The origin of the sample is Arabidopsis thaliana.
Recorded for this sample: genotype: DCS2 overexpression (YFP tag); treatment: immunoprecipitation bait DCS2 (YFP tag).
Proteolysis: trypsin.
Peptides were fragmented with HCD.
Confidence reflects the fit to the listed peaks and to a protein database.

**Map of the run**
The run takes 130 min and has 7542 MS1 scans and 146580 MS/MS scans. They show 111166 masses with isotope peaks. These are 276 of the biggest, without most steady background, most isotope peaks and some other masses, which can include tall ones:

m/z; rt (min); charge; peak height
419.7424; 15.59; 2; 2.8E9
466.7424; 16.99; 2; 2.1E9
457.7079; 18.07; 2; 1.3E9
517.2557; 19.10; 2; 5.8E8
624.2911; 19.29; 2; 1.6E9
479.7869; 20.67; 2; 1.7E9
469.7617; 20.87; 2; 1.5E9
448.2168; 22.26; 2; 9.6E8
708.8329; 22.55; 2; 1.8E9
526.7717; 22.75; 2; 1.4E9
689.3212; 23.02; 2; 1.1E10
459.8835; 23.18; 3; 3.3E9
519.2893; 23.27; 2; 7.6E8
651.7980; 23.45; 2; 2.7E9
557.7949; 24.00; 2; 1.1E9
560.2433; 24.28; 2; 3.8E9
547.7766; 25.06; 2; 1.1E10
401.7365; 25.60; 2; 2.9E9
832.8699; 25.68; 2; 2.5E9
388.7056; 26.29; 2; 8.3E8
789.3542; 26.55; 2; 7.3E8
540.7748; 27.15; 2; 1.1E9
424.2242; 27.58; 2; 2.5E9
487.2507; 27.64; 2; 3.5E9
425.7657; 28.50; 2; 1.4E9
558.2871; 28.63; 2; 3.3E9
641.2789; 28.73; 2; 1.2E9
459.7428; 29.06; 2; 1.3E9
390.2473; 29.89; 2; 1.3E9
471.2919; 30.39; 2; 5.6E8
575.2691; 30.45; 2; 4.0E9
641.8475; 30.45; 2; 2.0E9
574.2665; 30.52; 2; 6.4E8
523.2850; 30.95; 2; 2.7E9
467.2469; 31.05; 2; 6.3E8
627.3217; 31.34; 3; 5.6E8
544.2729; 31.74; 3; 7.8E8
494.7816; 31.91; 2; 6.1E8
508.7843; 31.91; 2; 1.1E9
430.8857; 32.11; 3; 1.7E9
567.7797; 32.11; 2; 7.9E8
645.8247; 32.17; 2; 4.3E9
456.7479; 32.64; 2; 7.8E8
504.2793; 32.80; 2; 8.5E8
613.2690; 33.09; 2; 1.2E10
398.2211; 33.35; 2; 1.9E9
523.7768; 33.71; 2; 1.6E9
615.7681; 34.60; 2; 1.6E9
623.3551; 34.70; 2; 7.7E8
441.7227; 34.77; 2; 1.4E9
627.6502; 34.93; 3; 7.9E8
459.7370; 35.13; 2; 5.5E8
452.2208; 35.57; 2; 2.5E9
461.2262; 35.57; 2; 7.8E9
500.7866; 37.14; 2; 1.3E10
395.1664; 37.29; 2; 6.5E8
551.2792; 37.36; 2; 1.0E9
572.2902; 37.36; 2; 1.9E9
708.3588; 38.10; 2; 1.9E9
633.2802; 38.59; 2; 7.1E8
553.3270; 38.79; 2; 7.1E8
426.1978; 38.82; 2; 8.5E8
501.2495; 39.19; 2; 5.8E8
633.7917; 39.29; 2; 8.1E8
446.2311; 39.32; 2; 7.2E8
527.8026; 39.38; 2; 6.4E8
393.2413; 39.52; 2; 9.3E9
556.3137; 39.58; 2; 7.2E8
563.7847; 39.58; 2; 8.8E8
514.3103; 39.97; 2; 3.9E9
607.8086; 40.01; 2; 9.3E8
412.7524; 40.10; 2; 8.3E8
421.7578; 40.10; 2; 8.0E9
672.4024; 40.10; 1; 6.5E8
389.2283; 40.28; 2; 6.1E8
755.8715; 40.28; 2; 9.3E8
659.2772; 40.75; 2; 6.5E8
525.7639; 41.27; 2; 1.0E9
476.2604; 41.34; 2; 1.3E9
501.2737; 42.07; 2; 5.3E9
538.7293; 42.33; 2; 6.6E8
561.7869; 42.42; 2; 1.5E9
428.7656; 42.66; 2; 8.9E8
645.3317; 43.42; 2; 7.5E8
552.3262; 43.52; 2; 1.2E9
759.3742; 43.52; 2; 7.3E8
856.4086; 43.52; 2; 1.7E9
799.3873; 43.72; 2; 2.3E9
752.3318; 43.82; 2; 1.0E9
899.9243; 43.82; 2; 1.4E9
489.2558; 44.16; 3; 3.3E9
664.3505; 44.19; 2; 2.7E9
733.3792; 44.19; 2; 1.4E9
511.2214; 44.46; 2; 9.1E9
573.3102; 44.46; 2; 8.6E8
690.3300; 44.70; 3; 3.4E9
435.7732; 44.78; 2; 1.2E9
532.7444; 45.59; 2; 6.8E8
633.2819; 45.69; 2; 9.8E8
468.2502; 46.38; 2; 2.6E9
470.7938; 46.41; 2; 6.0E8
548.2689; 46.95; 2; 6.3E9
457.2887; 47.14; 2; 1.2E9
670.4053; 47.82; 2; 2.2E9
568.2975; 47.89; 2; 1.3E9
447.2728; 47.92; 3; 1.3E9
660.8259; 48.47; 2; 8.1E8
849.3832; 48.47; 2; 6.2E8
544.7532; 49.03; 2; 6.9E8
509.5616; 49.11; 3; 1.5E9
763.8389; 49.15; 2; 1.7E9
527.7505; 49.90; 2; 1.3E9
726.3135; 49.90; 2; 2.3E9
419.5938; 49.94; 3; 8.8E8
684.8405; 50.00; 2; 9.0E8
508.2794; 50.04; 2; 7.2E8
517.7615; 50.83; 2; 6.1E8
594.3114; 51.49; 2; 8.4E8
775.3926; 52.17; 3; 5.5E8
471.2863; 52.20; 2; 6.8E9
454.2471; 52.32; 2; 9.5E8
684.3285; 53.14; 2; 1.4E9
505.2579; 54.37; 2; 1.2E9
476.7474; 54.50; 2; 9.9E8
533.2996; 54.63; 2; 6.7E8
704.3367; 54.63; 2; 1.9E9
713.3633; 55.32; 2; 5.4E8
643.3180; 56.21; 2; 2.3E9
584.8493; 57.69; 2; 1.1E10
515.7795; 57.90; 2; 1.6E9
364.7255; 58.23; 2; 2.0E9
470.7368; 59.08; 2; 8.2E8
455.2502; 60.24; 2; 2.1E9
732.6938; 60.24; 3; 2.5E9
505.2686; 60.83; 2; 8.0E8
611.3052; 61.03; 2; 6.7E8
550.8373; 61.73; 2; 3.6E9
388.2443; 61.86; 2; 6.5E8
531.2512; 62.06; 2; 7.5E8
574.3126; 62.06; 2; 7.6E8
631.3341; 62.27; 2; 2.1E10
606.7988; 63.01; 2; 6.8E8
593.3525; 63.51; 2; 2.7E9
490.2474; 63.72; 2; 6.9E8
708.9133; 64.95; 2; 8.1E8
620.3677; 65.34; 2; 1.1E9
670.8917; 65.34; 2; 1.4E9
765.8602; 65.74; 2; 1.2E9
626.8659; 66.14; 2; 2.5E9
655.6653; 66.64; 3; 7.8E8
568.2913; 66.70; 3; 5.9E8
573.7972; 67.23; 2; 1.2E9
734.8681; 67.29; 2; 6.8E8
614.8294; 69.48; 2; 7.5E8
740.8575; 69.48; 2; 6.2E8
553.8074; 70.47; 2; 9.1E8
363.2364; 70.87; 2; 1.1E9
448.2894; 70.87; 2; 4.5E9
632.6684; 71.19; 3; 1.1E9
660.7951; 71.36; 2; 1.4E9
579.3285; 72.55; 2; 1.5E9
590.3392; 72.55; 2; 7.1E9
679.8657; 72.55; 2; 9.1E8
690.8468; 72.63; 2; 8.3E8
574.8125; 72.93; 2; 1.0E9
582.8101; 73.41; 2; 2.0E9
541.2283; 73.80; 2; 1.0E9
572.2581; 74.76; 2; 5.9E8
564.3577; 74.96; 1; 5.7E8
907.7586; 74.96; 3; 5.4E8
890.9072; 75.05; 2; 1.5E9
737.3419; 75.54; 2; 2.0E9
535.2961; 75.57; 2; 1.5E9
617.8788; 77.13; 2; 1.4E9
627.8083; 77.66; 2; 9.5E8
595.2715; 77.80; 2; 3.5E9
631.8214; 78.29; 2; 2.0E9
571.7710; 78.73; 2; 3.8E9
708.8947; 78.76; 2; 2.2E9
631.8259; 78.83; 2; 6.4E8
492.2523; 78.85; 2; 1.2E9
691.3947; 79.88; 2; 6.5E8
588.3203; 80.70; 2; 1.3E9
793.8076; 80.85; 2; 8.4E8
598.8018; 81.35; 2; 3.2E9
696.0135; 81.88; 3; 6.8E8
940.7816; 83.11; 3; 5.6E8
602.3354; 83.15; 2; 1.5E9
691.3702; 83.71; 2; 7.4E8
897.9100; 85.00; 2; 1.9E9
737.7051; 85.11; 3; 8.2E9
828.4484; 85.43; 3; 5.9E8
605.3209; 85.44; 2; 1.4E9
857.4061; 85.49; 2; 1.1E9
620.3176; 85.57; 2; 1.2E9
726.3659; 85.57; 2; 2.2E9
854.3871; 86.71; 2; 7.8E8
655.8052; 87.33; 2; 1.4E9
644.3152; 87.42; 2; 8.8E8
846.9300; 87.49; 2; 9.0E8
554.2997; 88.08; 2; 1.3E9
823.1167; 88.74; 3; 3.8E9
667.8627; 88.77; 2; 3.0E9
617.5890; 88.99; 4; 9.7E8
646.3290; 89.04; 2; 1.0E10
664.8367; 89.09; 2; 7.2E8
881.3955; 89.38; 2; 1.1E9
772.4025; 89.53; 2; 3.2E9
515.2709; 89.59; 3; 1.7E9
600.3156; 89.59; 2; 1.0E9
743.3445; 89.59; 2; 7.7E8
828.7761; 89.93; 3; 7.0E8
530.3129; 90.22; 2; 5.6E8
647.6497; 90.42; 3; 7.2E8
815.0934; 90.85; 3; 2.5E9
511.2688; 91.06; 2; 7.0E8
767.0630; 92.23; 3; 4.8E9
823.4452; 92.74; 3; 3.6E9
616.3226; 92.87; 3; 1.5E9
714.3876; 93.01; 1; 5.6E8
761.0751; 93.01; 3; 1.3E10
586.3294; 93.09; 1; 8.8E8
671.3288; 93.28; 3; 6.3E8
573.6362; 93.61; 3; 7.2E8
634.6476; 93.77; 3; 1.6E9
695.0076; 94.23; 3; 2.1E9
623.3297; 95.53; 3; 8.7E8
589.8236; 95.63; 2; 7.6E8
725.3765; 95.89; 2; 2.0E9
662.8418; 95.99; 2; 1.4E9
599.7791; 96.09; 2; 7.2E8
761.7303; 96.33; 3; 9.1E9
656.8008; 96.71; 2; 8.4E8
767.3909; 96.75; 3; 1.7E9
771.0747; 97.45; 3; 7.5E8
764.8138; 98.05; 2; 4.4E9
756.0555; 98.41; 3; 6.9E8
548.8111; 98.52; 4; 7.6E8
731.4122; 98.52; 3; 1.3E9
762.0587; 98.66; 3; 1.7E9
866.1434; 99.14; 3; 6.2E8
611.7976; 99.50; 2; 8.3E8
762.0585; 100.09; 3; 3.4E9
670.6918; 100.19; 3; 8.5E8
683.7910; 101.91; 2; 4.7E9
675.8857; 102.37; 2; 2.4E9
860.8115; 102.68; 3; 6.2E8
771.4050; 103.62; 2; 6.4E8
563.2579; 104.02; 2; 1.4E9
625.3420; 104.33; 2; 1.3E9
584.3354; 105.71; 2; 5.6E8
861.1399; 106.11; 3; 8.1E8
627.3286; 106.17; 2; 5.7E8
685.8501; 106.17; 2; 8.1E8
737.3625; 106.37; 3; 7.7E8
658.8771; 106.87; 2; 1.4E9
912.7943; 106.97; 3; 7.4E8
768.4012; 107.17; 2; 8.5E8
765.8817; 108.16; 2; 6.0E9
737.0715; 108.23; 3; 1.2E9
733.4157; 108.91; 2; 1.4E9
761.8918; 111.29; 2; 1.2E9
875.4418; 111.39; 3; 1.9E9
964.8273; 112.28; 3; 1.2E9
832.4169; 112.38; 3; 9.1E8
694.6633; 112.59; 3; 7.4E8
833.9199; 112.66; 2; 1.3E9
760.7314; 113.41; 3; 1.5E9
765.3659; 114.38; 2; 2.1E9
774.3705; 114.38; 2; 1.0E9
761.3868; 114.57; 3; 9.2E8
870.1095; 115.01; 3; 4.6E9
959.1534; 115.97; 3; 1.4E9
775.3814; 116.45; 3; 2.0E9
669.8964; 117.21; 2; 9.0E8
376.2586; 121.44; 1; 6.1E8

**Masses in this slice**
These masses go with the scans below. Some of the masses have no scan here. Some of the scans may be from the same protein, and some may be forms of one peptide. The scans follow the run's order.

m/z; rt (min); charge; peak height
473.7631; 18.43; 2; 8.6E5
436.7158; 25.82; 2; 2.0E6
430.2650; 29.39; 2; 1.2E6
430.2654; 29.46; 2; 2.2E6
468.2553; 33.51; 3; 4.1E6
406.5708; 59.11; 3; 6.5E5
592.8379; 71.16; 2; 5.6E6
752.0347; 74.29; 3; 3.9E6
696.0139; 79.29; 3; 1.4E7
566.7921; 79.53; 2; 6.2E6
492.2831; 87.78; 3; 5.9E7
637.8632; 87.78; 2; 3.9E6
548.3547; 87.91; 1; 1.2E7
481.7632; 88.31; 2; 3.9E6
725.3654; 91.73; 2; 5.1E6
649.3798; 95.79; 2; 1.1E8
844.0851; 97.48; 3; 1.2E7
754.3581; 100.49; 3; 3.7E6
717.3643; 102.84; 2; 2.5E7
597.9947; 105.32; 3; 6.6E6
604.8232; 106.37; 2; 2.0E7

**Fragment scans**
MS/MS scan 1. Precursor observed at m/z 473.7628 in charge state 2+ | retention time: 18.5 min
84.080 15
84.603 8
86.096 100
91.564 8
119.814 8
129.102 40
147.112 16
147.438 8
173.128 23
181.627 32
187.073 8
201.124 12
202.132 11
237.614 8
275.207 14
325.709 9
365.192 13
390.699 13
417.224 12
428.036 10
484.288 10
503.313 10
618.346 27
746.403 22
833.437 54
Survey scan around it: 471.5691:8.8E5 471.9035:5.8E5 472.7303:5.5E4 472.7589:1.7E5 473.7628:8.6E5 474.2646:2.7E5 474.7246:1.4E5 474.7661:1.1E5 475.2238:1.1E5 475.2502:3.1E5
Candidate: LSQDDLKK
Confidence in the match: 99%
Labelled peaks: 84.080 -> Imm-K-NH3, 86.096 -> Imm-L/I, 129.102 -> y1-H2O, 147.112 -> y1, 173.128 -> a2, 201.124 -> b2, 275.207 -> y2, 365.192 -> y6-NH3^2, 417.224 -> y7^2, 503.313 -> y4, 618.346 -> y5, 746.403 -> y6, 833.437 -> y7

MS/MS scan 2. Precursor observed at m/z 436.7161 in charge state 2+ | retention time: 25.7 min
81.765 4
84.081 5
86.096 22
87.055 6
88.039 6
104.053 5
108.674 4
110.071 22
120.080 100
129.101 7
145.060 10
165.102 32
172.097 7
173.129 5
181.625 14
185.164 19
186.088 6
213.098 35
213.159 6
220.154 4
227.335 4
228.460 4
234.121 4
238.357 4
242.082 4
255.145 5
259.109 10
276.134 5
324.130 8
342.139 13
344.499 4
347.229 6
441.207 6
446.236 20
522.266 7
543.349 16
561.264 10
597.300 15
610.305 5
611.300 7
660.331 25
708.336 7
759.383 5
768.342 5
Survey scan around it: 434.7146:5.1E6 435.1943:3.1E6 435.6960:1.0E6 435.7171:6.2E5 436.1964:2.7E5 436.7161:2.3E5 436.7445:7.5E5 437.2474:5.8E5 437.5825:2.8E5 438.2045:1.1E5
Candidate: FQGVVEHG
Confidence in the match: 95%
Labelled peaks: 110.071 -> Imm-H, 120.080 -> Imm-F, 186.088 -> int. QG, 213.098 -> y2, 259.109 -> b2-NH3, 276.134 -> b2, 324.130 -> y3-H2O, 342.139 -> y3, 441.207 -> y4, 522.266 -> y5-H2O, 597.300 -> y6, 660.331 -> b6, 708.336 -> y7-NH3

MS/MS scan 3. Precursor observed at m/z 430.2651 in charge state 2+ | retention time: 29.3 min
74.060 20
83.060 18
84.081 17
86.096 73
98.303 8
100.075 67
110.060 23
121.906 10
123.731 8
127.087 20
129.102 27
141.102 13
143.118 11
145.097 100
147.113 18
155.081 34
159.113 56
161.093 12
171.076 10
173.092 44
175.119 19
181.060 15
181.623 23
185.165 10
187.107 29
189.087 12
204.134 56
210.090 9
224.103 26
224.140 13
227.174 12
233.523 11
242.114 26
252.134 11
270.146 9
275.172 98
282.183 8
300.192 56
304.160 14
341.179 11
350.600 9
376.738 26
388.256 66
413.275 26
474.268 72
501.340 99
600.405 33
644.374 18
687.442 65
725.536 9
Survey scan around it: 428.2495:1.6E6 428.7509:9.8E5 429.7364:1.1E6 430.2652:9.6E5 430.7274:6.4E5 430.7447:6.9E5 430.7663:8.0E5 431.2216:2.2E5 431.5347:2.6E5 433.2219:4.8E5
Candidate: ATSVIIAGK
Confidence in the match: 99%
Labelled peaks: 74.060 -> Imm-T, 84.081 -> Imm-K-NH3, 86.096 -> Imm-L/I, 129.102 -> y1-H2O, 145.097 -> a2, 147.113 -> y1, 155.081 -> b2-H2O, 161.093 -> int. TS-CO, 171.076 -> int. TS-H2O, 173.092 -> b2, 187.107 -> y2-NH3, 189.087 -> int. TS, 204.134 -> y2, 227.174 -> int. II, 242.114 -> b3-H2O, 275.172 -> y3, 282.183 -> int. SVI-H2O, 300.192 -> int. SVI, 341.179 -> b4-H2O, 388.256 -> y4, 413.275 -> int. SVII, 501.340 -> y5, 600.405 -> y6, 687.442 -> y7

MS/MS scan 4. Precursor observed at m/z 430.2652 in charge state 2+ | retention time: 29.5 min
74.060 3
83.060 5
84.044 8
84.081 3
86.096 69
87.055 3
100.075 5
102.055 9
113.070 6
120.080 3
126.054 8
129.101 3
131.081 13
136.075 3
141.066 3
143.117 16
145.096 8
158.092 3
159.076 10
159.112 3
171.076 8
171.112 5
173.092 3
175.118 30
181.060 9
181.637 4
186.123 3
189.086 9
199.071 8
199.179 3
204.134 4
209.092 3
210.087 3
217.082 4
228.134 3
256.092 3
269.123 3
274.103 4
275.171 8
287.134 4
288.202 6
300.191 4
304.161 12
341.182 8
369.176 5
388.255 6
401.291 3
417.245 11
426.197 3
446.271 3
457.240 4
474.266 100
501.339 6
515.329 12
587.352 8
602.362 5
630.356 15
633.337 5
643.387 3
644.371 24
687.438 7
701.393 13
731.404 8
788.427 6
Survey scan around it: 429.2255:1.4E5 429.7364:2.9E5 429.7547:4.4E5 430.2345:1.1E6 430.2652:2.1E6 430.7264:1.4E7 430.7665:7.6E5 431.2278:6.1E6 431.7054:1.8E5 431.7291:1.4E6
The same precursor as scan 3 and at about the same time. Recurring here: that scan's b2, y2, y3, y4, y5 and y7.
Candidate: ATSVIIAGK
Confidence in the match: 80%
Labelled peaks: 74.060 -> Imm-T, 84.081 -> Imm-K-NH3, 86.096 -> Imm-L/I, 129.101 -> y1-H2O, 145.096 -> a2, 173.092 -> b2, 186.123 -> y2-H2O, 204.134 -> y2, 275.171 -> y3, 300.191 -> int. SVI, 341.182 -> b4-H2O, 388.255 -> y4, 501.339 -> y5, 687.438 -> y7

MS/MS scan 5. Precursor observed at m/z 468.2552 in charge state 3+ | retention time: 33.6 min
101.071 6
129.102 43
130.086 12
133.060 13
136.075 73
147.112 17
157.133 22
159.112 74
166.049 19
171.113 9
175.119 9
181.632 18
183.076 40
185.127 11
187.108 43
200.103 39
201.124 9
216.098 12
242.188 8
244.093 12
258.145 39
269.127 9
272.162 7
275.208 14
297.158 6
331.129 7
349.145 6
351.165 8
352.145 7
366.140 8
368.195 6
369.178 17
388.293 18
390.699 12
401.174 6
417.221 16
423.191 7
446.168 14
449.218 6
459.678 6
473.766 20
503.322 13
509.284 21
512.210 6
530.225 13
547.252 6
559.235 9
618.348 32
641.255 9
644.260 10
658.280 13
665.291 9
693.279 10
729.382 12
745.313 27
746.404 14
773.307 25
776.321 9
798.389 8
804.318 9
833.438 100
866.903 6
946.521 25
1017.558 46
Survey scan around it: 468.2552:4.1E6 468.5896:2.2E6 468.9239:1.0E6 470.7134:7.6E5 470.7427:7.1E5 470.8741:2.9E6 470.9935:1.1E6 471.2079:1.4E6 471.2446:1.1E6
Relative to scan 1, the neutral mass is about 456.23 Da heavier. The peaks in common include scan 1's y1, y2, y4, y5, y6, y7 and y7^2.
Candidate: AQSVALSQDDLKK
Confidence in the match: 99%
Labelled peaks: 101.071 -> Imm-Q, 129.102 -> y1-H2O, 130.086 -> y1-NH3, 147.112 -> y1, 157.133 -> int. AL-CO, 159.112 -> int. SV-CO, 171.113 -> int. VA, 183.076 -> b2-NH3, 185.127 -> int. AL, 187.108 -> int. SV, 200.103 -> b2, 201.124 -> int. LS, 216.098 -> int. QS, 242.188 -> int. LK, 244.093 -> int. QD, 258.145 -> int. SVA, 269.127 -> b3-H2O, 272.162 -> int. ALS, 275.208 -> y2, 368.195 -> b4-H2O, 369.178 -> b4-NH3, 388.293 -> y3, 417.221 -> y7^2, 473.766 -> y8^2, 503.322 -> y4, 509.284 -> y9^2, 618.348 -> y5, 729.382 -> y6-NH3, 746.404 -> y6, 833.438 -> y7, 946.521 -> y8, 1017.558 -> y9

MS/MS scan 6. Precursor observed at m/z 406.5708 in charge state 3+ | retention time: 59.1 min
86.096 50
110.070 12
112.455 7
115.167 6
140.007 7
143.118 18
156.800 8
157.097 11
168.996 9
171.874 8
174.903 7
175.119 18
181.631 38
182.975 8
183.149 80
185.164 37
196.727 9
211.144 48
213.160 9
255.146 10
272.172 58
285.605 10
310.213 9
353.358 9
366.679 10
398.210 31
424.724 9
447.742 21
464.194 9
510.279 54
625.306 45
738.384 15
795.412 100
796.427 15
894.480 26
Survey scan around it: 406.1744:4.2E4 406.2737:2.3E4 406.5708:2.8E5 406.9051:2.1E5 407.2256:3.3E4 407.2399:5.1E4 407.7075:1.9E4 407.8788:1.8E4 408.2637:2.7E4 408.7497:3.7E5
Candidate: IPLVGLDTHPR
Confidence in the match: 99%
Labelled peaks: 86.096 -> Imm-L/I, 110.070 -> Imm-H, 157.097 -> int. VG, 175.119 -> y1, 183.149 -> a2, 185.164 -> int. LV-CO, 211.144 -> b2, 213.160 -> int. LV, 255.146 -> y2-NH3, 272.172 -> y2, 310.213 -> int. PLV, 398.210 -> y7^2, 447.742 -> y8^2, 510.279 -> y4, 625.306 -> y5, 738.384 -> y6, 795.412 -> y7, 894.480 -> y8

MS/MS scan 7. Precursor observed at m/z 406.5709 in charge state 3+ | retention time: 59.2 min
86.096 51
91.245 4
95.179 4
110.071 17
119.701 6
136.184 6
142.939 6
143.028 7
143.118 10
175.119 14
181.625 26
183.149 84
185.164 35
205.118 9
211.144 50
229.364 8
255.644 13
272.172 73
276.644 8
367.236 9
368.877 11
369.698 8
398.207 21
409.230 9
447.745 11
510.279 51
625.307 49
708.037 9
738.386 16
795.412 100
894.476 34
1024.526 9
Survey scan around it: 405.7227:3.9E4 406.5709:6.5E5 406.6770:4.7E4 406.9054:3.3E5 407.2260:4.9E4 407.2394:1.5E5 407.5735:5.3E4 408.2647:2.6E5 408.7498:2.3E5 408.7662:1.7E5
Same precursor as scan 6 and at about the same time. Shared peaks include scan 6's y2, y4, y5, y6, y7, y7^2, y8 and y8^2.
Candidate: IPLVGLDTHPR
Confidence in the match: 99%
Labelled peaks: 86.096 -> Imm-L/I, 110.071 -> Imm-H, 175.119 -> y1, 183.149 -> a2, 205.118 -> y3^2, 211.144 -> b2, 255.644 -> y4^2, 272.172 -> y2, 367.236 -> int. PLVG, 368.877 -> y10^3, 369.698 -> y6^2, 398.207 -> y7^2, 409.230 -> y3, 447.745 -> y8^2, 510.279 -> y4, 625.307 -> y5, 738.386 -> y6, 795.412 -> y7, 894.476 -> y8

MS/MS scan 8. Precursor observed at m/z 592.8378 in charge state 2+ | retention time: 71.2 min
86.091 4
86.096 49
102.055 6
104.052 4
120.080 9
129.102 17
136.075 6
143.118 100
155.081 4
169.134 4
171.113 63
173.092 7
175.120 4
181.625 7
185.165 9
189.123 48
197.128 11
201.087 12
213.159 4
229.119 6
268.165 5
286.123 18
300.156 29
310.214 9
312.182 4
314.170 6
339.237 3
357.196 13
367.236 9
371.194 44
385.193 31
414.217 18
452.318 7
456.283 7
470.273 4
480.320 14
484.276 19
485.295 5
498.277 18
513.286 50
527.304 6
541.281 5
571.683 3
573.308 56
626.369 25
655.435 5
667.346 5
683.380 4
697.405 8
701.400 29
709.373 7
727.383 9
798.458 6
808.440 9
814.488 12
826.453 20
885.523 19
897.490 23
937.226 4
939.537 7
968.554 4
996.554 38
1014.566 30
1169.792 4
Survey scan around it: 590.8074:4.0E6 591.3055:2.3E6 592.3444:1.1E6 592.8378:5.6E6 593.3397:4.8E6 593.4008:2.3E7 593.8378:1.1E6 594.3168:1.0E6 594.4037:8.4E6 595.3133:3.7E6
Candidate: AVEAIKPGMVLG
Confidence in the match: 99%
Labelled peaks: 86.096 -> Imm-L/I, 102.055 -> Imm-E, 104.052 -> Imm-M, 143.118 -> a2, 155.081 -> int. PG, 171.113 -> b2, 173.092 -> int. EA-CO, 185.165 -> int. VL-CO, 189.123 -> y2, 201.087 -> int. EA, 213.159 -> int. VL, 229.119 -> int. VE, 286.123 -> int. PGM, 300.156 -> b3, 314.170 -> int. EAI, 339.237 -> int. IKP, 371.194 -> b4, 385.193 -> int. PGMV, 414.217 -> int. KPGM, 456.283 -> a5, 484.276 -> b5, 498.277 -> int. PGMVL, 573.308 -> y6, 701.400 -> y7, 814.488 -> y8, 885.523 -> y9, 897.490 -> b9, 968.554 -> a10, 996.554 -> b10, 1014.566 -> y10

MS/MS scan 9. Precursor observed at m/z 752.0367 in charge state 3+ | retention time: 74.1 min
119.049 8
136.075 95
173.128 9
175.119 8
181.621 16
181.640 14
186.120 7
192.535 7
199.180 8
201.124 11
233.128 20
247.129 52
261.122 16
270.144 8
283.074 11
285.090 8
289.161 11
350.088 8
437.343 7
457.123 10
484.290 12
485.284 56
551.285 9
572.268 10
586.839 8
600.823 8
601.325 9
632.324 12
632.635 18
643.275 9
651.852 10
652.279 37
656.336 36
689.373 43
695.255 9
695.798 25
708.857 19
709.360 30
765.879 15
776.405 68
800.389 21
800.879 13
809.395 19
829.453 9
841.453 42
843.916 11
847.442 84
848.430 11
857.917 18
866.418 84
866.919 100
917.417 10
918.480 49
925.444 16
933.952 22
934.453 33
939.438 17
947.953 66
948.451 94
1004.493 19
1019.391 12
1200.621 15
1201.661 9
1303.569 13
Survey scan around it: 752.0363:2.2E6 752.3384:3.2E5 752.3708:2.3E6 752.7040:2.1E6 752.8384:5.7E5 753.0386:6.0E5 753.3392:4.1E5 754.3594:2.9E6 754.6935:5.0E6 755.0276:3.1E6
Candidate: LRVDGDGKPYVTDNSNYIID
Confidence in the match: 99%
Labelled peaks: 136.075 -> Imm-Y, 247.129 -> y2, 484.290 -> b4, 551.285 -> b10^2, 600.823 -> b11^2, 601.325 -> b11^2+i, 656.336 -> b6, 708.857 -> b13^2, 709.360 -> b13^2+i, 765.879 -> b14^2, 800.389 -> b15-H2O^2, 800.879 -> b15-NH3^2, 809.395 -> b15^2, 841.453 -> b8, 866.418 -> b16^2, 866.919 -> b16^2+i, 939.438 -> b17-NH3^2, 947.953 -> b17^2, 948.451 -> b17^2+i, 1004.493 -> b18^2, 1200.621 -> b11

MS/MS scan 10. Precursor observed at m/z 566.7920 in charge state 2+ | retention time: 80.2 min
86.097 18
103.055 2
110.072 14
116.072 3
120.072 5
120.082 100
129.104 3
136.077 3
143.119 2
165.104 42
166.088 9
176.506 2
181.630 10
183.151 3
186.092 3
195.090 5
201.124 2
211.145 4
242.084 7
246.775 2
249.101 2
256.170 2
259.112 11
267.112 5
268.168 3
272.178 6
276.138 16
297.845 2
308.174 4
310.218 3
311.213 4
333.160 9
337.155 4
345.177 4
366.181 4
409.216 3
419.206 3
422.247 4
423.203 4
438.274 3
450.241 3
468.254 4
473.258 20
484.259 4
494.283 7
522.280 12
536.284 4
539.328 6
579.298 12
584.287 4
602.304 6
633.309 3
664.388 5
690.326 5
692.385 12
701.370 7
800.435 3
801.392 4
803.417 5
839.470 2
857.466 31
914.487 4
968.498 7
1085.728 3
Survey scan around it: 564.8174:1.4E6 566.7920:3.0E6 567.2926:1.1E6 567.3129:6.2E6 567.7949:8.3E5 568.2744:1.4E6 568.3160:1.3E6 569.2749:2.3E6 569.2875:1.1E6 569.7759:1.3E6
Against scan 2, this peptide measures about 260.15 Da heavier. Recurring here: scan 2's b2. Shifted by that mass: that scan's y2 to 473.258 (y4 here), y3 to 602.304 (y5 here), y4 to 701.370 (y6 here), y6 to 857.466 (y8 here).
Candidate: FQGVVEHGLF
Confidence in the match: 99%
Labelled peaks: 86.097 -> Imm-L/I, 110.072 -> Imm-H, 120.082 -> Imm-F, 166.088 -> y1, 186.092 -> int. QG, 195.090 -> int. HG, 249.101 -> int. EH-H2O, 256.170 -> int. GVV, 259.112 -> b2-NH3, 267.112 -> int. EH, 276.138 -> b2, 308.174 -> int. HGL, 333.160 -> b3, 366.181 -> int. VEH, 419.206 -> b8-NH3^2, 423.203 -> int. VEHG, 473.258 -> y4, 484.259 -> b9^2, 584.287 -> y5-H2O, 602.304 -> y5, 701.370 -> y6, 800.435 -> y7, 857.466 -> y8, 968.498 -> y9-NH3

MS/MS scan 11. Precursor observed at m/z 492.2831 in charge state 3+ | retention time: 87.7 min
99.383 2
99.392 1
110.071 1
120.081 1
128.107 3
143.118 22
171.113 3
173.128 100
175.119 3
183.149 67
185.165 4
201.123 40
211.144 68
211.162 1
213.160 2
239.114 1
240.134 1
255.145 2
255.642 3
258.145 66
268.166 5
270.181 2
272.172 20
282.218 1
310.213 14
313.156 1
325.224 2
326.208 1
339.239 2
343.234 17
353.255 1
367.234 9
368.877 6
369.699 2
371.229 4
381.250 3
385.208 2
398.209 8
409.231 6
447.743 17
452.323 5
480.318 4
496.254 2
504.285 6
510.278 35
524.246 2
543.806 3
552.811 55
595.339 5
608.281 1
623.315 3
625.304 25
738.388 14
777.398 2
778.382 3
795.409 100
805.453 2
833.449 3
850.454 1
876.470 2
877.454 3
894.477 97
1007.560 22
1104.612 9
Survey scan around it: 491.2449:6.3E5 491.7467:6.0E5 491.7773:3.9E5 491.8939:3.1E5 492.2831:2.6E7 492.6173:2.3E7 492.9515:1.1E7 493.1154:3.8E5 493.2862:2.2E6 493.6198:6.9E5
Relative to scan 7, this peptide measures about 257.14 Da heavier. Shared peaks include scan 7's y4^2, y5, y6, y6^2, y7, y7^2, y8 and y8^2.
Candidate: SLGIPLVGLDTHPR
Confidence in the match: 99%
Labelled peaks: 110.071 -> Imm-H, 143.118 -> int. LG-CO, 171.113 -> int. LG, 173.128 -> a2, 175.119 -> y1, 183.149 -> int. IP-CO, 185.165 -> int. LV-CO, 201.123 -> b2, 211.144 -> int. IP, 213.160 -> int. LV, 239.114 -> int. TH, 240.134 -> b3-H2O, 255.145 -> y2-NH3, 255.642 -> y4^2, 258.145 -> b3, 268.166 -> int. GIP, 270.181 -> int. LVG, 272.172 -> y2, 310.213 -> int. PLV, 313.156 -> y5^2, 343.234 -> a4, 367.234 -> int. PLVG, 369.699 -> y6^2, 371.229 -> b4, 381.250 -> int. LGIP, 385.208 -> int. VGLD, 398.209 -> y7^2, 409.231 -> y3, 447.743 -> y8^2, 480.318 -> int. PLVGL, 504.285 -> y9^2, 510.278 -> y4, 543.806 -> y10-H2O^2, 552.811 -> y10^2, 608.281 -> y5-NH3, 625.304 -> y5, 738.388 -> y6, 777.398 -> y7-H2O, 778.382 -> y7-NH3, 795.409 -> y7, 876.470 -> y8-H2O, 877.454 -> y8-NH3, 894.477 -> y8, 1007.560 -> y9, 1104.612 -> y10

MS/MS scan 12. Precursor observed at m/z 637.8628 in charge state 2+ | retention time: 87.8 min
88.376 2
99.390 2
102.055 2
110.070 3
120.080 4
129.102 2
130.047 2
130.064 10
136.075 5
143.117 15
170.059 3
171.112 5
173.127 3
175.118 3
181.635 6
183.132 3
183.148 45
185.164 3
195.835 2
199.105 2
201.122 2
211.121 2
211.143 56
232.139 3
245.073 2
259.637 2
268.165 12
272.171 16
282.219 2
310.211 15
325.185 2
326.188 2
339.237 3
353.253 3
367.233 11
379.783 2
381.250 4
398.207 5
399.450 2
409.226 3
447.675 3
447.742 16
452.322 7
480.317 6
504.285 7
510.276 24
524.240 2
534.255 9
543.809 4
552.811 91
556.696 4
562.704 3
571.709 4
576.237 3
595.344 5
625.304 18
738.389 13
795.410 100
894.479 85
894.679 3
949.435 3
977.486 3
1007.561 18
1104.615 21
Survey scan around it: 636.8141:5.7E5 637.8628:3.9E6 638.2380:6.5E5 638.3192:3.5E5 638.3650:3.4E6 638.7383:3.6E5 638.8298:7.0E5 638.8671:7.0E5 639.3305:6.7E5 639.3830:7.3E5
Compared with scan 7, this peptide measures about 57.02 Da heavier. The peaks in common include scan 7's y3, y4, y5, y6, y7, y7^2, y8 and y8^2. Shifted by that mass: that scan's b2 to 268.165 (b3 here).
Candidate: GIPLVGLDTHPR
Confidence in the match: 99%
Labelled peaks: 110.070 -> Imm-H, 143.117 -> a2, 171.112 -> b2, 175.118 -> y1, 183.148 -> int. IP-CO, 211.143 -> int. IP, 268.165 -> b3, 272.171 -> y2, 310.211 -> int. PLV, 353.253 -> a4, 367.233 -> int. PLVG, 381.250 -> b4, 398.207 -> y7^2, 409.226 -> y3, 447.742 -> y8^2, 452.322 -> a5, 480.317 -> b5, 504.285 -> y9^2, 510.276 -> y4, 543.809 -> y10-H2O^2, 552.811 -> y10^2, 595.344 -> int. PLVGLD, 625.304 -> y5, 738.389 -> y6, 795.410 -> y7, 894.479 -> y8, 1007.561 -> y9, 1104.615 -> y10

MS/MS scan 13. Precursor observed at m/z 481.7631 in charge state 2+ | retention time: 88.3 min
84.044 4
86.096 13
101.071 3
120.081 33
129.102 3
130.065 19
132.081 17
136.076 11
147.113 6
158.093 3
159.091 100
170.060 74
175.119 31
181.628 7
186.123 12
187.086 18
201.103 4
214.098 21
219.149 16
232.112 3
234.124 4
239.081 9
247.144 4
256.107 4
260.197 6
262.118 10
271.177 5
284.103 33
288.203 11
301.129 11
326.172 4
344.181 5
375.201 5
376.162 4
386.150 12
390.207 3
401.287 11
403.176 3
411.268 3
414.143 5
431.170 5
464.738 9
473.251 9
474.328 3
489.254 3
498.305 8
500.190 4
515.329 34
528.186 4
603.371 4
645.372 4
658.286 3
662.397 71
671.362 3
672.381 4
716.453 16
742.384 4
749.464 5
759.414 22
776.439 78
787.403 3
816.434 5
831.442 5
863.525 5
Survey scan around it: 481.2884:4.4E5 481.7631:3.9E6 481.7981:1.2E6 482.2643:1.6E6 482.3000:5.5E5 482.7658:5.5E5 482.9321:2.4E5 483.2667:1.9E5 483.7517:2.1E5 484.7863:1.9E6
Candidate: WNFNLIR
Confidence in the match: 99%
Labelled peaks: 86.096 -> Imm-L/I, 120.081 -> Imm-F, 158.093 -> y1-NH3, 159.091 -> Imm-W, 175.119 -> y1, 234.124 -> int. NF-CO, 262.118 -> int. NF, 271.177 -> y2-NH3, 284.103 -> b2-NH3, 288.203 -> y2, 301.129 -> b2, 375.201 -> int. FNL, 376.162 -> int. NFN, 401.287 -> y3, 431.170 -> b3-NH3, 473.251 -> parent-NH3^2, 498.305 -> y4-NH3, 515.329 -> y4, 645.372 -> y5-NH3, 662.397 -> y5, 759.414 -> y6-NH3, 776.439 -> y6

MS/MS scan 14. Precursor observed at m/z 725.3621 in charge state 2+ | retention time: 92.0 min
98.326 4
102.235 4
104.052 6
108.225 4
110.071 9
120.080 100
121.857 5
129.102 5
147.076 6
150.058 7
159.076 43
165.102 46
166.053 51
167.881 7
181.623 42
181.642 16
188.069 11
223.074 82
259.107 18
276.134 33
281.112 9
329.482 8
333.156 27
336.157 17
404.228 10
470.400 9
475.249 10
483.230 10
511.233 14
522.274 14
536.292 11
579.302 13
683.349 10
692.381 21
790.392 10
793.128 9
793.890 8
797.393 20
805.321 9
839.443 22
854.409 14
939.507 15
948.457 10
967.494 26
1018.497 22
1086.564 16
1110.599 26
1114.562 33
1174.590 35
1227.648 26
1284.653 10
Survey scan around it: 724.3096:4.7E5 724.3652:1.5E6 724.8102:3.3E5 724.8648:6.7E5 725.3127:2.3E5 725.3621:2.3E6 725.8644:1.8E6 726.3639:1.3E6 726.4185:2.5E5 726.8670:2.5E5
Relative to scan 10, the neutral mass is about 317.14 Da heavier. Recurring here: scan 10's b2 and b3. Shifted by that mass: that scan's y1 to 483.230 (y4 here), y4 to 790.392 (y7 here), y6 to 1018.497 (y9 here), y8 to 1174.590 (y11 here).
Candidate: FQGVVEHGLFLGM(+15.99)
Confidence in the match: 99%
Labelled peaks: 104.052 -> Imm-M, 110.071 -> Imm-H, 120.080 -> Imm-F, 159.076 -> y2-CH4SO, 166.053 -> y1, 223.074 -> y2, 259.107 -> b2-NH3, 276.134 -> b2, 333.156 -> b3, 336.157 -> y3, 475.249 -> b9-H2O^2, 483.230 -> y4, 790.392 -> y7, 797.393 -> b7, 854.409 -> b8, 939.507 -> a9, 967.494 -> b9, 1018.497 -> y9, 1086.564 -> a10, 1114.562 -> b10, 1174.590 -> y11, 1227.648 -> b11, 1284.653 -> b12

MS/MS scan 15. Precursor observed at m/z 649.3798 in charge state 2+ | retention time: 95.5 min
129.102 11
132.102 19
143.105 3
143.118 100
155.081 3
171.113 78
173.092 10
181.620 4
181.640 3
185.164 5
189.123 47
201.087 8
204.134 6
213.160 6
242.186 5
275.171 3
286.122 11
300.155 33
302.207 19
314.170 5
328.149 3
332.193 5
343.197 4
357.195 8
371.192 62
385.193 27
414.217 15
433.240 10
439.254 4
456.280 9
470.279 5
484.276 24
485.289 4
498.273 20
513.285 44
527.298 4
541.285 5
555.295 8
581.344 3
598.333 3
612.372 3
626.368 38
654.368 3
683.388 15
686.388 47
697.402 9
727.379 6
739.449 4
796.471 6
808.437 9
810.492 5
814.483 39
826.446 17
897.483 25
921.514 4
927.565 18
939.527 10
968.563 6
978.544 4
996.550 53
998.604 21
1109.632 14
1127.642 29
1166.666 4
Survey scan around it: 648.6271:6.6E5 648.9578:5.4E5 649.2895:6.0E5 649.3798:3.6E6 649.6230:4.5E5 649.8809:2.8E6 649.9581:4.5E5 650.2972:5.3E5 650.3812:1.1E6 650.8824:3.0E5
Compared with scan 8, this peptide measures about 113.08 Da heavier. Shared peaks include scan 8's b2, b3, b4, b5, b9 and b10. Moved by the same mass: scan 8's y2 to 302.207 (y3 here), y6 to 686.388 (y7 here), y7 to 814.483 (y8 here), y8 to 927.565 (y9 here), y9 to 998.604 (y10 here).
Candidate: AVEAIKPGMVLGL
Confidence in the match: 99%
Labelled peaks: 132.102 -> y1, 143.118 -> a2, 155.081 -> int. PG, 171.113 -> b2, 173.092 -> int. EA-CO, 185.164 -> int. VL-CO, 189.123 -> y2, 201.087 -> int. EA, 213.160 -> int. VL, 242.186 -> int. IK, 286.122 -> int. PGM, 300.155 -> b3, 302.207 -> y3, 314.170 -> int. EAI, 343.197 -> a4, 371.192 -> b4, 414.217 -> int. KPGM, 456.280 -> a5, 484.276 -> b5, 498.273 -> int. PGMVL, 555.295 -> int. PGMVLG, 612.372 -> b6, 686.388 -> y7, 814.483 -> y8, 897.483 -> b9, 927.565 -> y9, 968.563 -> a10, 978.544 -> b10-H2O, 996.550 -> b10, 998.604 -> y10, 1109.632 -> b11, 1127.642 -> y11, 1166.666 -> b12

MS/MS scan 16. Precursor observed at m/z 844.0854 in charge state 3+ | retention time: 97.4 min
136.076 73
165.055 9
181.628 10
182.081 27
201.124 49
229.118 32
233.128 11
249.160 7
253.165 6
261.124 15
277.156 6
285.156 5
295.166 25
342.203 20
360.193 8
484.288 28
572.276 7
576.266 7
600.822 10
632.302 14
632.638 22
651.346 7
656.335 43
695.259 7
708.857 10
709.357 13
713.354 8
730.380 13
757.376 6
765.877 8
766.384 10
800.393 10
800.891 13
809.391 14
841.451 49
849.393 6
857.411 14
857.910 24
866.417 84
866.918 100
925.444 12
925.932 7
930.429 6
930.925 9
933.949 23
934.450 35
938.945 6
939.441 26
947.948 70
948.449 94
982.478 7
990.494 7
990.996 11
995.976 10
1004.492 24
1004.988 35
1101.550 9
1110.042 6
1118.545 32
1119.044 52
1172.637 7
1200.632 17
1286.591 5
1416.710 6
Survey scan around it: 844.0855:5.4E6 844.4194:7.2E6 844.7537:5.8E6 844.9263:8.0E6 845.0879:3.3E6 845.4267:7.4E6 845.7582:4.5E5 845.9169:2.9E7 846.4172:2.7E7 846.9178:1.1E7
Relative to scan 9, this peptide measures about 276.15 Da heavier. Shared peaks include that scan's b11, b11^2, b13^2, b14^2, b15^2, b16^2, b17^2 and b18^2.
Candidate: LRVDGDGKPYVTDNSNYIIDLY
Confidence in the match: 99%
Labelled peaks: 136.076 -> Imm-Y, 182.081 -> y1, 201.124 -> int. VT, 229.118 -> int. ID, 233.128 -> int. PY-CO, 253.165 -> b2-NH3, 261.124 -> int. PY, 277.156 -> y2-H2O, 295.166 -> y2, 342.203 -> int. IID, 360.193 -> int. PYV, 484.288 -> b4, 576.266 -> int. PYVTD, 600.822 -> b11^2, 651.346 -> b12^2, 656.335 -> b6, 708.857 -> b13^2, 709.357 -> b13^2+i, 713.354 -> b7, 765.877 -> b14^2, 766.384 -> b14^2+i, 800.393 -> b15-H2O^2, 800.891 -> b15-NH3^2, 809.391 -> b15^2, 841.451 -> b8, 857.411 -> b16-H2O^2, 857.910 -> b16-NH3^2, 866.417 -> b16^2, 866.918 -> b16^2+i, 938.945 -> b17-H2O^2, 939.441 -> b17-NH3^2, 947.948 -> b17^2, 948.449 -> b17^2+i, 982.478 -> y8-H2O, 995.976 -> b18-NH3^2, 1004.492 -> b18^2, 1004.988 -> b18^2+i, 1110.042 -> b20-NH3^2, 1118.545 -> b20^2, 1119.044 -> b20^2+i, 1172.637 -> a11, 1200.632 -> b11, 1416.710 -> b13

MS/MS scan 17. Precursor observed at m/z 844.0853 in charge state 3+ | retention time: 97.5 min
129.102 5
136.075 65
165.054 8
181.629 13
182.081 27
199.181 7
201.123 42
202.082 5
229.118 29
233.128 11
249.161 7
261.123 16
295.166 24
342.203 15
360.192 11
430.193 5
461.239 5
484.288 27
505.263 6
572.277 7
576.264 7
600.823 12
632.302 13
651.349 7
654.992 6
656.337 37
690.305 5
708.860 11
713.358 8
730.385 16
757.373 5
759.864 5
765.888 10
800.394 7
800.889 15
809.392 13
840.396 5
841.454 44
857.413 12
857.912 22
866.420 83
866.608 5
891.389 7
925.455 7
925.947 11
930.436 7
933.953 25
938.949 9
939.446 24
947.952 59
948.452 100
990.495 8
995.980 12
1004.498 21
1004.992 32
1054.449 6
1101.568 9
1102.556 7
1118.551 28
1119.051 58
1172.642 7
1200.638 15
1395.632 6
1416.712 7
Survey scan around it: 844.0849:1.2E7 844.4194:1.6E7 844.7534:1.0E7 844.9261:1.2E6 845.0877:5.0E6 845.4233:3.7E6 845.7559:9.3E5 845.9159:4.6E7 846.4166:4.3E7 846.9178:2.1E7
Same precursor as scan 16 and at about the same time. Recurring here: that scan's b14^2, b15^2, b16^2, b17^2, b18^2, b20^2, y1 and y2.
Candidate: LRVDGDGKPYVTDNSNYIIDLY
Confidence in the match: 99%
Labelled peaks: 136.075 -> Imm-Y, 182.081 -> y1, 201.123 -> int. VT, 202.082 -> int. NS, 229.118 -> int. ID, 233.128 -> int. PY-CO, 261.123 -> int. PY, 295.166 -> y2, 342.203 -> int. IID, 360.192 -> int. PYV, 430.193 -> int. VTDN, 461.239 -> b9-NH3^2, 484.288 -> b4, 505.263 -> y4-H2O, 576.264 -> int. PYVTD, 600.823 -> b11^2, 651.349 -> b12^2, 656.337 -> b6, 708.860 -> b13^2, 713.358 -> b7, 757.373 -> b14-NH3^2, 765.888 -> b14^2, 800.394 -> b15-H2O^2, 800.889 -> b15-NH3^2, 809.392 -> b15^2, 841.454 -> b8, 857.413 -> b16-H2O^2, 857.912 -> b16-NH3^2, 866.420 -> b16^2, 938.949 -> b17-H2O^2, 939.446 -> b17-NH3^2, 947.952 -> b17^2, 948.452 -> b17^2+i, 995.980 -> b18-NH3^2, 1004.498 -> b18^2, 1004.992 -> b18^2+i, 1101.568 -> b10, 1118.551 -> b20^2, 1119.051 -> b20^2+i, 1172.642 -> a11, 1200.638 -> b11, 1416.712 -> b13

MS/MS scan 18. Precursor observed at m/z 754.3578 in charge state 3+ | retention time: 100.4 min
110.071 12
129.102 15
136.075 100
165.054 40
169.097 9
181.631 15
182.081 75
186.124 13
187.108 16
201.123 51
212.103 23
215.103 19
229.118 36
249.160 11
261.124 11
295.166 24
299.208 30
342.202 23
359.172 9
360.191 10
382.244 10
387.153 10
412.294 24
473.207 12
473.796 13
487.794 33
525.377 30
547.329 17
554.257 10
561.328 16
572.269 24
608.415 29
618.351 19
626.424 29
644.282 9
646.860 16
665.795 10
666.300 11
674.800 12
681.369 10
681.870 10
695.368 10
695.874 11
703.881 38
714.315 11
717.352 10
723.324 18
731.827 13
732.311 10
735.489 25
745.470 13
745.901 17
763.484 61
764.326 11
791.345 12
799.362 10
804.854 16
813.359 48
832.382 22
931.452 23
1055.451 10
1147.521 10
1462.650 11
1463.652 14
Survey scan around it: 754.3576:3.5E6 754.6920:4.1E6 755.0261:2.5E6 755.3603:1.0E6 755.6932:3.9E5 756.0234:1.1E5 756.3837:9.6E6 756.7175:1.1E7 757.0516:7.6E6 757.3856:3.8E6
Compared with scan 17, the neutral mass is about 269.18 Da lighter. Shared peaks include that scan's y1 and y2. Moved by the same mass: scan 17's b4 to 215.103 (b2 here), b6 to 387.153 (b4 here), b8 to 572.269 (b6 here), b10 to 832.382 (b8 here), b11 to 931.452 (b9 here).
Candidate: VDGDGKPYVTDNSNYIIDLY
Confidence in the match: 99%
Labelled peaks: 136.075 -> Imm-Y, 182.081 -> y1, 187.108 -> a2, 215.103 -> b2, 295.166 -> y2, 342.202 -> int. IID, 360.191 -> int. PYV, 387.153 -> b4, 554.257 -> b6-H2O, 572.269 -> b6, 618.351 -> y5-H2O, 665.795 -> b13-H2O^2, 666.300 -> b13-NH3^2, 674.800 -> b13^2, 731.827 -> b14^2, 804.854 -> b15-NH3^2, 813.359 -> b15^2, 832.382 -> b8, 931.452 -> b9, 1147.521 -> b11, 1462.650 -> b14, 1463.652 -> b14+i

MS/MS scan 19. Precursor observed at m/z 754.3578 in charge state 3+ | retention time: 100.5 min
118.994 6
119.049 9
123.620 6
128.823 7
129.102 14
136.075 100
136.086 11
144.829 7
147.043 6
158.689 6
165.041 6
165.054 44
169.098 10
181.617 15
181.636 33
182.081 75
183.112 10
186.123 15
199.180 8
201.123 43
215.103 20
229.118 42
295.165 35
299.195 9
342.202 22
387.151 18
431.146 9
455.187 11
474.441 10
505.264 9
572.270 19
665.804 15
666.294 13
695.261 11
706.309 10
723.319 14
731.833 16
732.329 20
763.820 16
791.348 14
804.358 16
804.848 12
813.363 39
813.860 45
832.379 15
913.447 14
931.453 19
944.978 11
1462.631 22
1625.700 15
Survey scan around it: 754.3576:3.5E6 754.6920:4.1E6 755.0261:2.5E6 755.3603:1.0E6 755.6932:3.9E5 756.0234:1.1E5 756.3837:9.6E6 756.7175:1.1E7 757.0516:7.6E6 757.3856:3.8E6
Same precursor as scan 18 and at about the same time. The peaks in common include that scan's b6, b8, b9, b14, b14^2, b15^2, y1 and y2.
Candidate: VDGDGKPYVTDNSNYIIDLY
Confidence in the match: 90%
Labelled peaks: 136.075 -> Imm-Y, 182.081 -> y1, 183.112 -> int. VT-H2O, 186.123 -> int. GK, 201.123 -> int. VT, 215.103 -> b2, 229.118 -> int. ID, 295.165 -> y2, 342.202 -> int. IID, 387.151 -> b4, 505.264 -> y4-H2O, 572.270 -> b6, 665.804 -> b13-H2O^2, 666.294 -> b13-NH3^2, 723.319 -> b14-NH3^2, 731.833 -> b14^2, 732.329 -> b14^2+i, 804.358 -> b15-H2O^2, 804.848 -> b15-NH3^2, 813.363 -> b15^2, 813.860 -> b15^2+i, 832.379 -> b8, 913.447 -> b9-H2O, 931.453 -> b9, 1462.631 -> b14, 1625.700 -> b15

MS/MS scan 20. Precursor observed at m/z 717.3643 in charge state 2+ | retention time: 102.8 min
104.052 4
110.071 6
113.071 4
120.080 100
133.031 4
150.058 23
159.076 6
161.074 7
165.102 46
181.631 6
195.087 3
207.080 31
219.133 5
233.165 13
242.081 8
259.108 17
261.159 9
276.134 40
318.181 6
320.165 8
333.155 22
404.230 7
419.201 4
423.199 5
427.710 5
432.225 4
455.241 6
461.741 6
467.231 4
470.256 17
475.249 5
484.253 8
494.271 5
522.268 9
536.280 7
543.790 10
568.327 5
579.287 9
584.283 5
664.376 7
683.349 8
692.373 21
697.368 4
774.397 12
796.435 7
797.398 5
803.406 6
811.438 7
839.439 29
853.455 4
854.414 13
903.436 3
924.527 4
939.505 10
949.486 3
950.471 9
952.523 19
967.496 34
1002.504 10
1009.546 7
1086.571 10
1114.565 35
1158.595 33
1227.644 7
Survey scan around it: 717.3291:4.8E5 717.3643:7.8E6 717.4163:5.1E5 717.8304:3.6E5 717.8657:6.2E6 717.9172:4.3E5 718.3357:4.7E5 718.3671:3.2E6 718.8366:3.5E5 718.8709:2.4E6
Relative to scan 14, this peptide measures about 16.00 Da lighter. Recurring here: scan 14's b2, b3, b7, b8, b9, b10 and b11. Moved by the same mass: scan 14's y1 to 150.058, y2 to 207.080, y3 to 320.165, y4 to 467.231, y7 to 774.397.
Candidate: FQGVVEHGLFLGM
Confidence in the match: 99%
Labelled peaks: 104.052 -> Imm-M, 110.071 -> Imm-H, 120.080 -> Imm-F, 150.058 -> y1, 195.087 -> int. HG, 207.080 -> y2, 233.165 -> int. LF-CO, 259.108 -> b2-NH3, 261.159 -> int. LF, 276.134 -> b2, 318.181 -> int. GLF, 320.165 -> y3, 333.155 -> b3, 404.230 -> a4, 419.201 -> b8-NH3^2, 423.199 -> int. VEHG, 427.710 -> b8^2, 432.225 -> b4, 455.241 -> int. HGLF, 467.231 -> y4, 475.249 -> b9-H2O^2, 484.253 -> b9^2, 774.397 -> y7, 797.398 -> b7, 854.414 -> b8, 903.436 -> y8, 939.505 -> a9, 949.486 -> b9-H2O, 950.471 -> b9-NH3, 967.496 -> b9, 1002.504 -> y9, 1086.571 -> a10, 1114.565 -> b10, 1158.595 -> y11, 1227.644 -> b11

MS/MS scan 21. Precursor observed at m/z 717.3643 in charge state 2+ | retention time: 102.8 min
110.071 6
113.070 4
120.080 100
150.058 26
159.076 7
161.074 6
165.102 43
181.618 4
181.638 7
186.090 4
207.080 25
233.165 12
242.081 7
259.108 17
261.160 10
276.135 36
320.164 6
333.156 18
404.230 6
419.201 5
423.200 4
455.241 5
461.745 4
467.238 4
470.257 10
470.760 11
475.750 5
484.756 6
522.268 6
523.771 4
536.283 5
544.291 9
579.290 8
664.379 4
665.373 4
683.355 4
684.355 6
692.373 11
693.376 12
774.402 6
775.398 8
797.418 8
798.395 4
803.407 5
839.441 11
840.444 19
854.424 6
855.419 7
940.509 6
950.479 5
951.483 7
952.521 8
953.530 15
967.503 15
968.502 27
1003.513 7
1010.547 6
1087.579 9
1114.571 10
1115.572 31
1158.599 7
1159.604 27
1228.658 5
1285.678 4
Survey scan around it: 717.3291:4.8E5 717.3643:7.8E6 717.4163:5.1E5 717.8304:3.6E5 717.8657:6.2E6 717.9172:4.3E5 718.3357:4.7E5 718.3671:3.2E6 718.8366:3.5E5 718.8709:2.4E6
Same precursor as scan 20 and at about the same time. The peaks in common include scan 20's b9, b10, y1, y2, y3, y4, y7 and y11.
Candidate: FQGVVEHGLFLGM
Confidence in the match: 99%
Labelled peaks: 110.071 -> Imm-H, 120.080 -> Imm-F, 150.058 -> y1, 207.080 -> y2, 233.165 -> int. LF-CO, 259.108 -> b2-NH3, 261.160 -> int. LF, 276.135 -> b2, 320.164 -> y3, 333.156 -> b3, 419.201 -> b8-NH3^2, 423.200 -> int. VEHG, 455.241 -> int. HGLF, 467.238 -> y4, 774.402 -> y7, 854.424 -> b8, 950.479 -> b9-NH3, 967.503 -> b9, 1114.571 -> b10, 1158.599 -> y11

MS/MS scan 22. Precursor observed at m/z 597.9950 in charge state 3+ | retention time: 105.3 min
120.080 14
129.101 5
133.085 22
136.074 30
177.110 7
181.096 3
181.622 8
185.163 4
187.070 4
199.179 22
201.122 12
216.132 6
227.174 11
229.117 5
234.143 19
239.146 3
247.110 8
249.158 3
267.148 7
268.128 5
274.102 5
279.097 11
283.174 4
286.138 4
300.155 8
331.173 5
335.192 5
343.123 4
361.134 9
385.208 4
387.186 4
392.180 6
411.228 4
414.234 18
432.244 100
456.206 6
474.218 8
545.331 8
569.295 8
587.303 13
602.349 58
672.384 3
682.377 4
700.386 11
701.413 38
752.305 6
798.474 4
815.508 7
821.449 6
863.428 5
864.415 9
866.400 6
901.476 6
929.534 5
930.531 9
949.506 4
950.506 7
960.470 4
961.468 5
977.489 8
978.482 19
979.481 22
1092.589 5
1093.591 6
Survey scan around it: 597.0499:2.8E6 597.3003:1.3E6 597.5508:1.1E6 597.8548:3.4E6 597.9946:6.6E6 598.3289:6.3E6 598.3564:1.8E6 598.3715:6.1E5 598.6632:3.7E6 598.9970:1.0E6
Candidate: LLSSGELYDIVGIPTSK
Confidence in the match: 99%
Labelled peaks: 129.101 -> y1-H2O, 136.074 -> Imm-Y, 187.070 -> int. GE, 199.179 -> a2, 201.122 -> int. LS, 216.132 -> y2-H2O, 227.174 -> b2, 229.117 -> int. DI, 234.143 -> y2, 268.128 -> int. PTS-H2O, 274.102 -> int. SGE, 279.097 -> int. YD, 286.138 -> int. PTS, 300.155 -> int. GEL, 335.192 -> y3, 361.134 -> int. SSGE, 385.208 -> int. DIVG, 387.186 -> int. SGEL, 392.180 -> int. LYD, 414.234 -> y4-H2O, 432.244 -> y4, 545.331 -> y5, 569.295 -> b6-H2O, 587.303 -> b6, 602.349 -> y6, 682.377 -> b7-H2O, 700.386 -> b7, 701.413 -> y7, 929.534 -> y9, 960.470 -> b9-H2O, 961.468 -> b9-H2O+i, 978.482 -> b9, 979.481 -> b9+i, 1092.589 -> y10, 1093.591 -> y10+i

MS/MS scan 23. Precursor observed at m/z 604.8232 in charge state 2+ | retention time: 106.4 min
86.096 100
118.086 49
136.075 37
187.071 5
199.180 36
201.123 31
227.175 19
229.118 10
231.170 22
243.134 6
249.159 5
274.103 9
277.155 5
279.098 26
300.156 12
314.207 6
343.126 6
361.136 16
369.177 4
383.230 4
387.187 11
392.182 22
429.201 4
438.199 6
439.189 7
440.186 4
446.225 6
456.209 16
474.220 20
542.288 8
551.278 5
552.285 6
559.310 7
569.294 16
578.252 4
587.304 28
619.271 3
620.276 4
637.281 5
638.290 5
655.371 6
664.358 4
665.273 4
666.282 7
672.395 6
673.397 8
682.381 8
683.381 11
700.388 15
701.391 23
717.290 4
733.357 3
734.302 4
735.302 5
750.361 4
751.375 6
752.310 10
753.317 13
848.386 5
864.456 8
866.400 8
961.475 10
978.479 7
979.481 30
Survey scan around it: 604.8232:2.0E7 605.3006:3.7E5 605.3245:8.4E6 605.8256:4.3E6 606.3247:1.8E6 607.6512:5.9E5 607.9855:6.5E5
Relative to scan 22, the neutral mass is about 583.33 Da lighter. The peaks in common include that scan's b2, b6, b7 and b9. Moved by the same mass: that scan's y7 to 118.086 (y1 here).
Candidate: LLSSGELYDIV
Confidence in the match: 99%
Labelled peaks: 86.096 -> Imm-L/I, 118.086 -> y1, 136.075 -> Imm-Y, 187.071 -> int. GE, 199.180 -> a2, 201.123 -> int. LS, 227.175 -> b2, 229.118 -> int. DI, 231.170 -> y2, 243.134 -> int. EL, 249.159 -> int. LY-CO, 274.103 -> int. SGE, 277.155 -> int. LY, 279.098 -> int. YD, 300.156 -> int. GEL, 314.207 -> b3, 361.136 -> int. SSGE, 383.230 -> b4-H2O, 387.187 -> int. SGEL, 392.182 -> int. LYD, 559.310 -> a6, 569.294 -> b6-H2O, 587.304 -> b6, 672.395 -> a7, 682.381 -> b7-H2O, 700.388 -> b7, 978.479 -> b9

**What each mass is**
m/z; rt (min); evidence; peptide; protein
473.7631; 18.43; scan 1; LSQDDLKK; RPI3
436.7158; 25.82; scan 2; FQGVVEHG; RPI3
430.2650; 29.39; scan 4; ATSVIIAGK (uncertain); RPI3, if the peptide is right
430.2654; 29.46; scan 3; ATSVIIAGK; RPI3
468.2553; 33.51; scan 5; AQSVALSQDDLKK; RPI3
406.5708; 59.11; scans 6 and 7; IPLVGLDTHPR; RPI3
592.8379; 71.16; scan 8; AVEAIKPGMVLG; RPI3
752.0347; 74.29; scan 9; LRVDGDGKPYVTDNSNYIID; RPI3
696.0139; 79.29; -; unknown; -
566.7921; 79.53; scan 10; FQGVVEHGLF; RPI3
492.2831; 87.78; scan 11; SLGIPLVGLDTHPR; RPI3
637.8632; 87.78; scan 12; GIPLVGLDTHPR; RPI3
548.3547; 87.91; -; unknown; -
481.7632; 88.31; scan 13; WNFNLIR; RPI3
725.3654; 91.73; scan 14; FQGVVEHGLFLGM(+15.99); RPI3
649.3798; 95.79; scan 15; AVEAIKPGMVLGL; RPI3
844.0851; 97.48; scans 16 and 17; LRVDGDGKPYVTDNSNYIIDLY; RPI3
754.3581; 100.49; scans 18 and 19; VDGDGKPYVTDNSNYIIDLY; RPI3
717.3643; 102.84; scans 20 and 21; FQGVVEHGLFLGM; RPI3
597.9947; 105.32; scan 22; LLSSGELYDIVGIPTSK; RPI3
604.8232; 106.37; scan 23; LLSSGELYDIV; RPI3

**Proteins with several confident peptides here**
- Scans 1, 2, 3, 5, 6, 7, 8, 9, 10, 11, 12, 13, 14, 15, 16, 17, 18, 19, 20, 21, 22 and 23: 17 peptides of Probable ribose-5-phosphate isomerase 3, chloroplastic (RPI3, Q9S726). These scans cover residues 38-50, 56-68, 84-100, 108-121, 188-194, 208-229 and 247-268 of its 276 residues. Scan 4 may belong here too.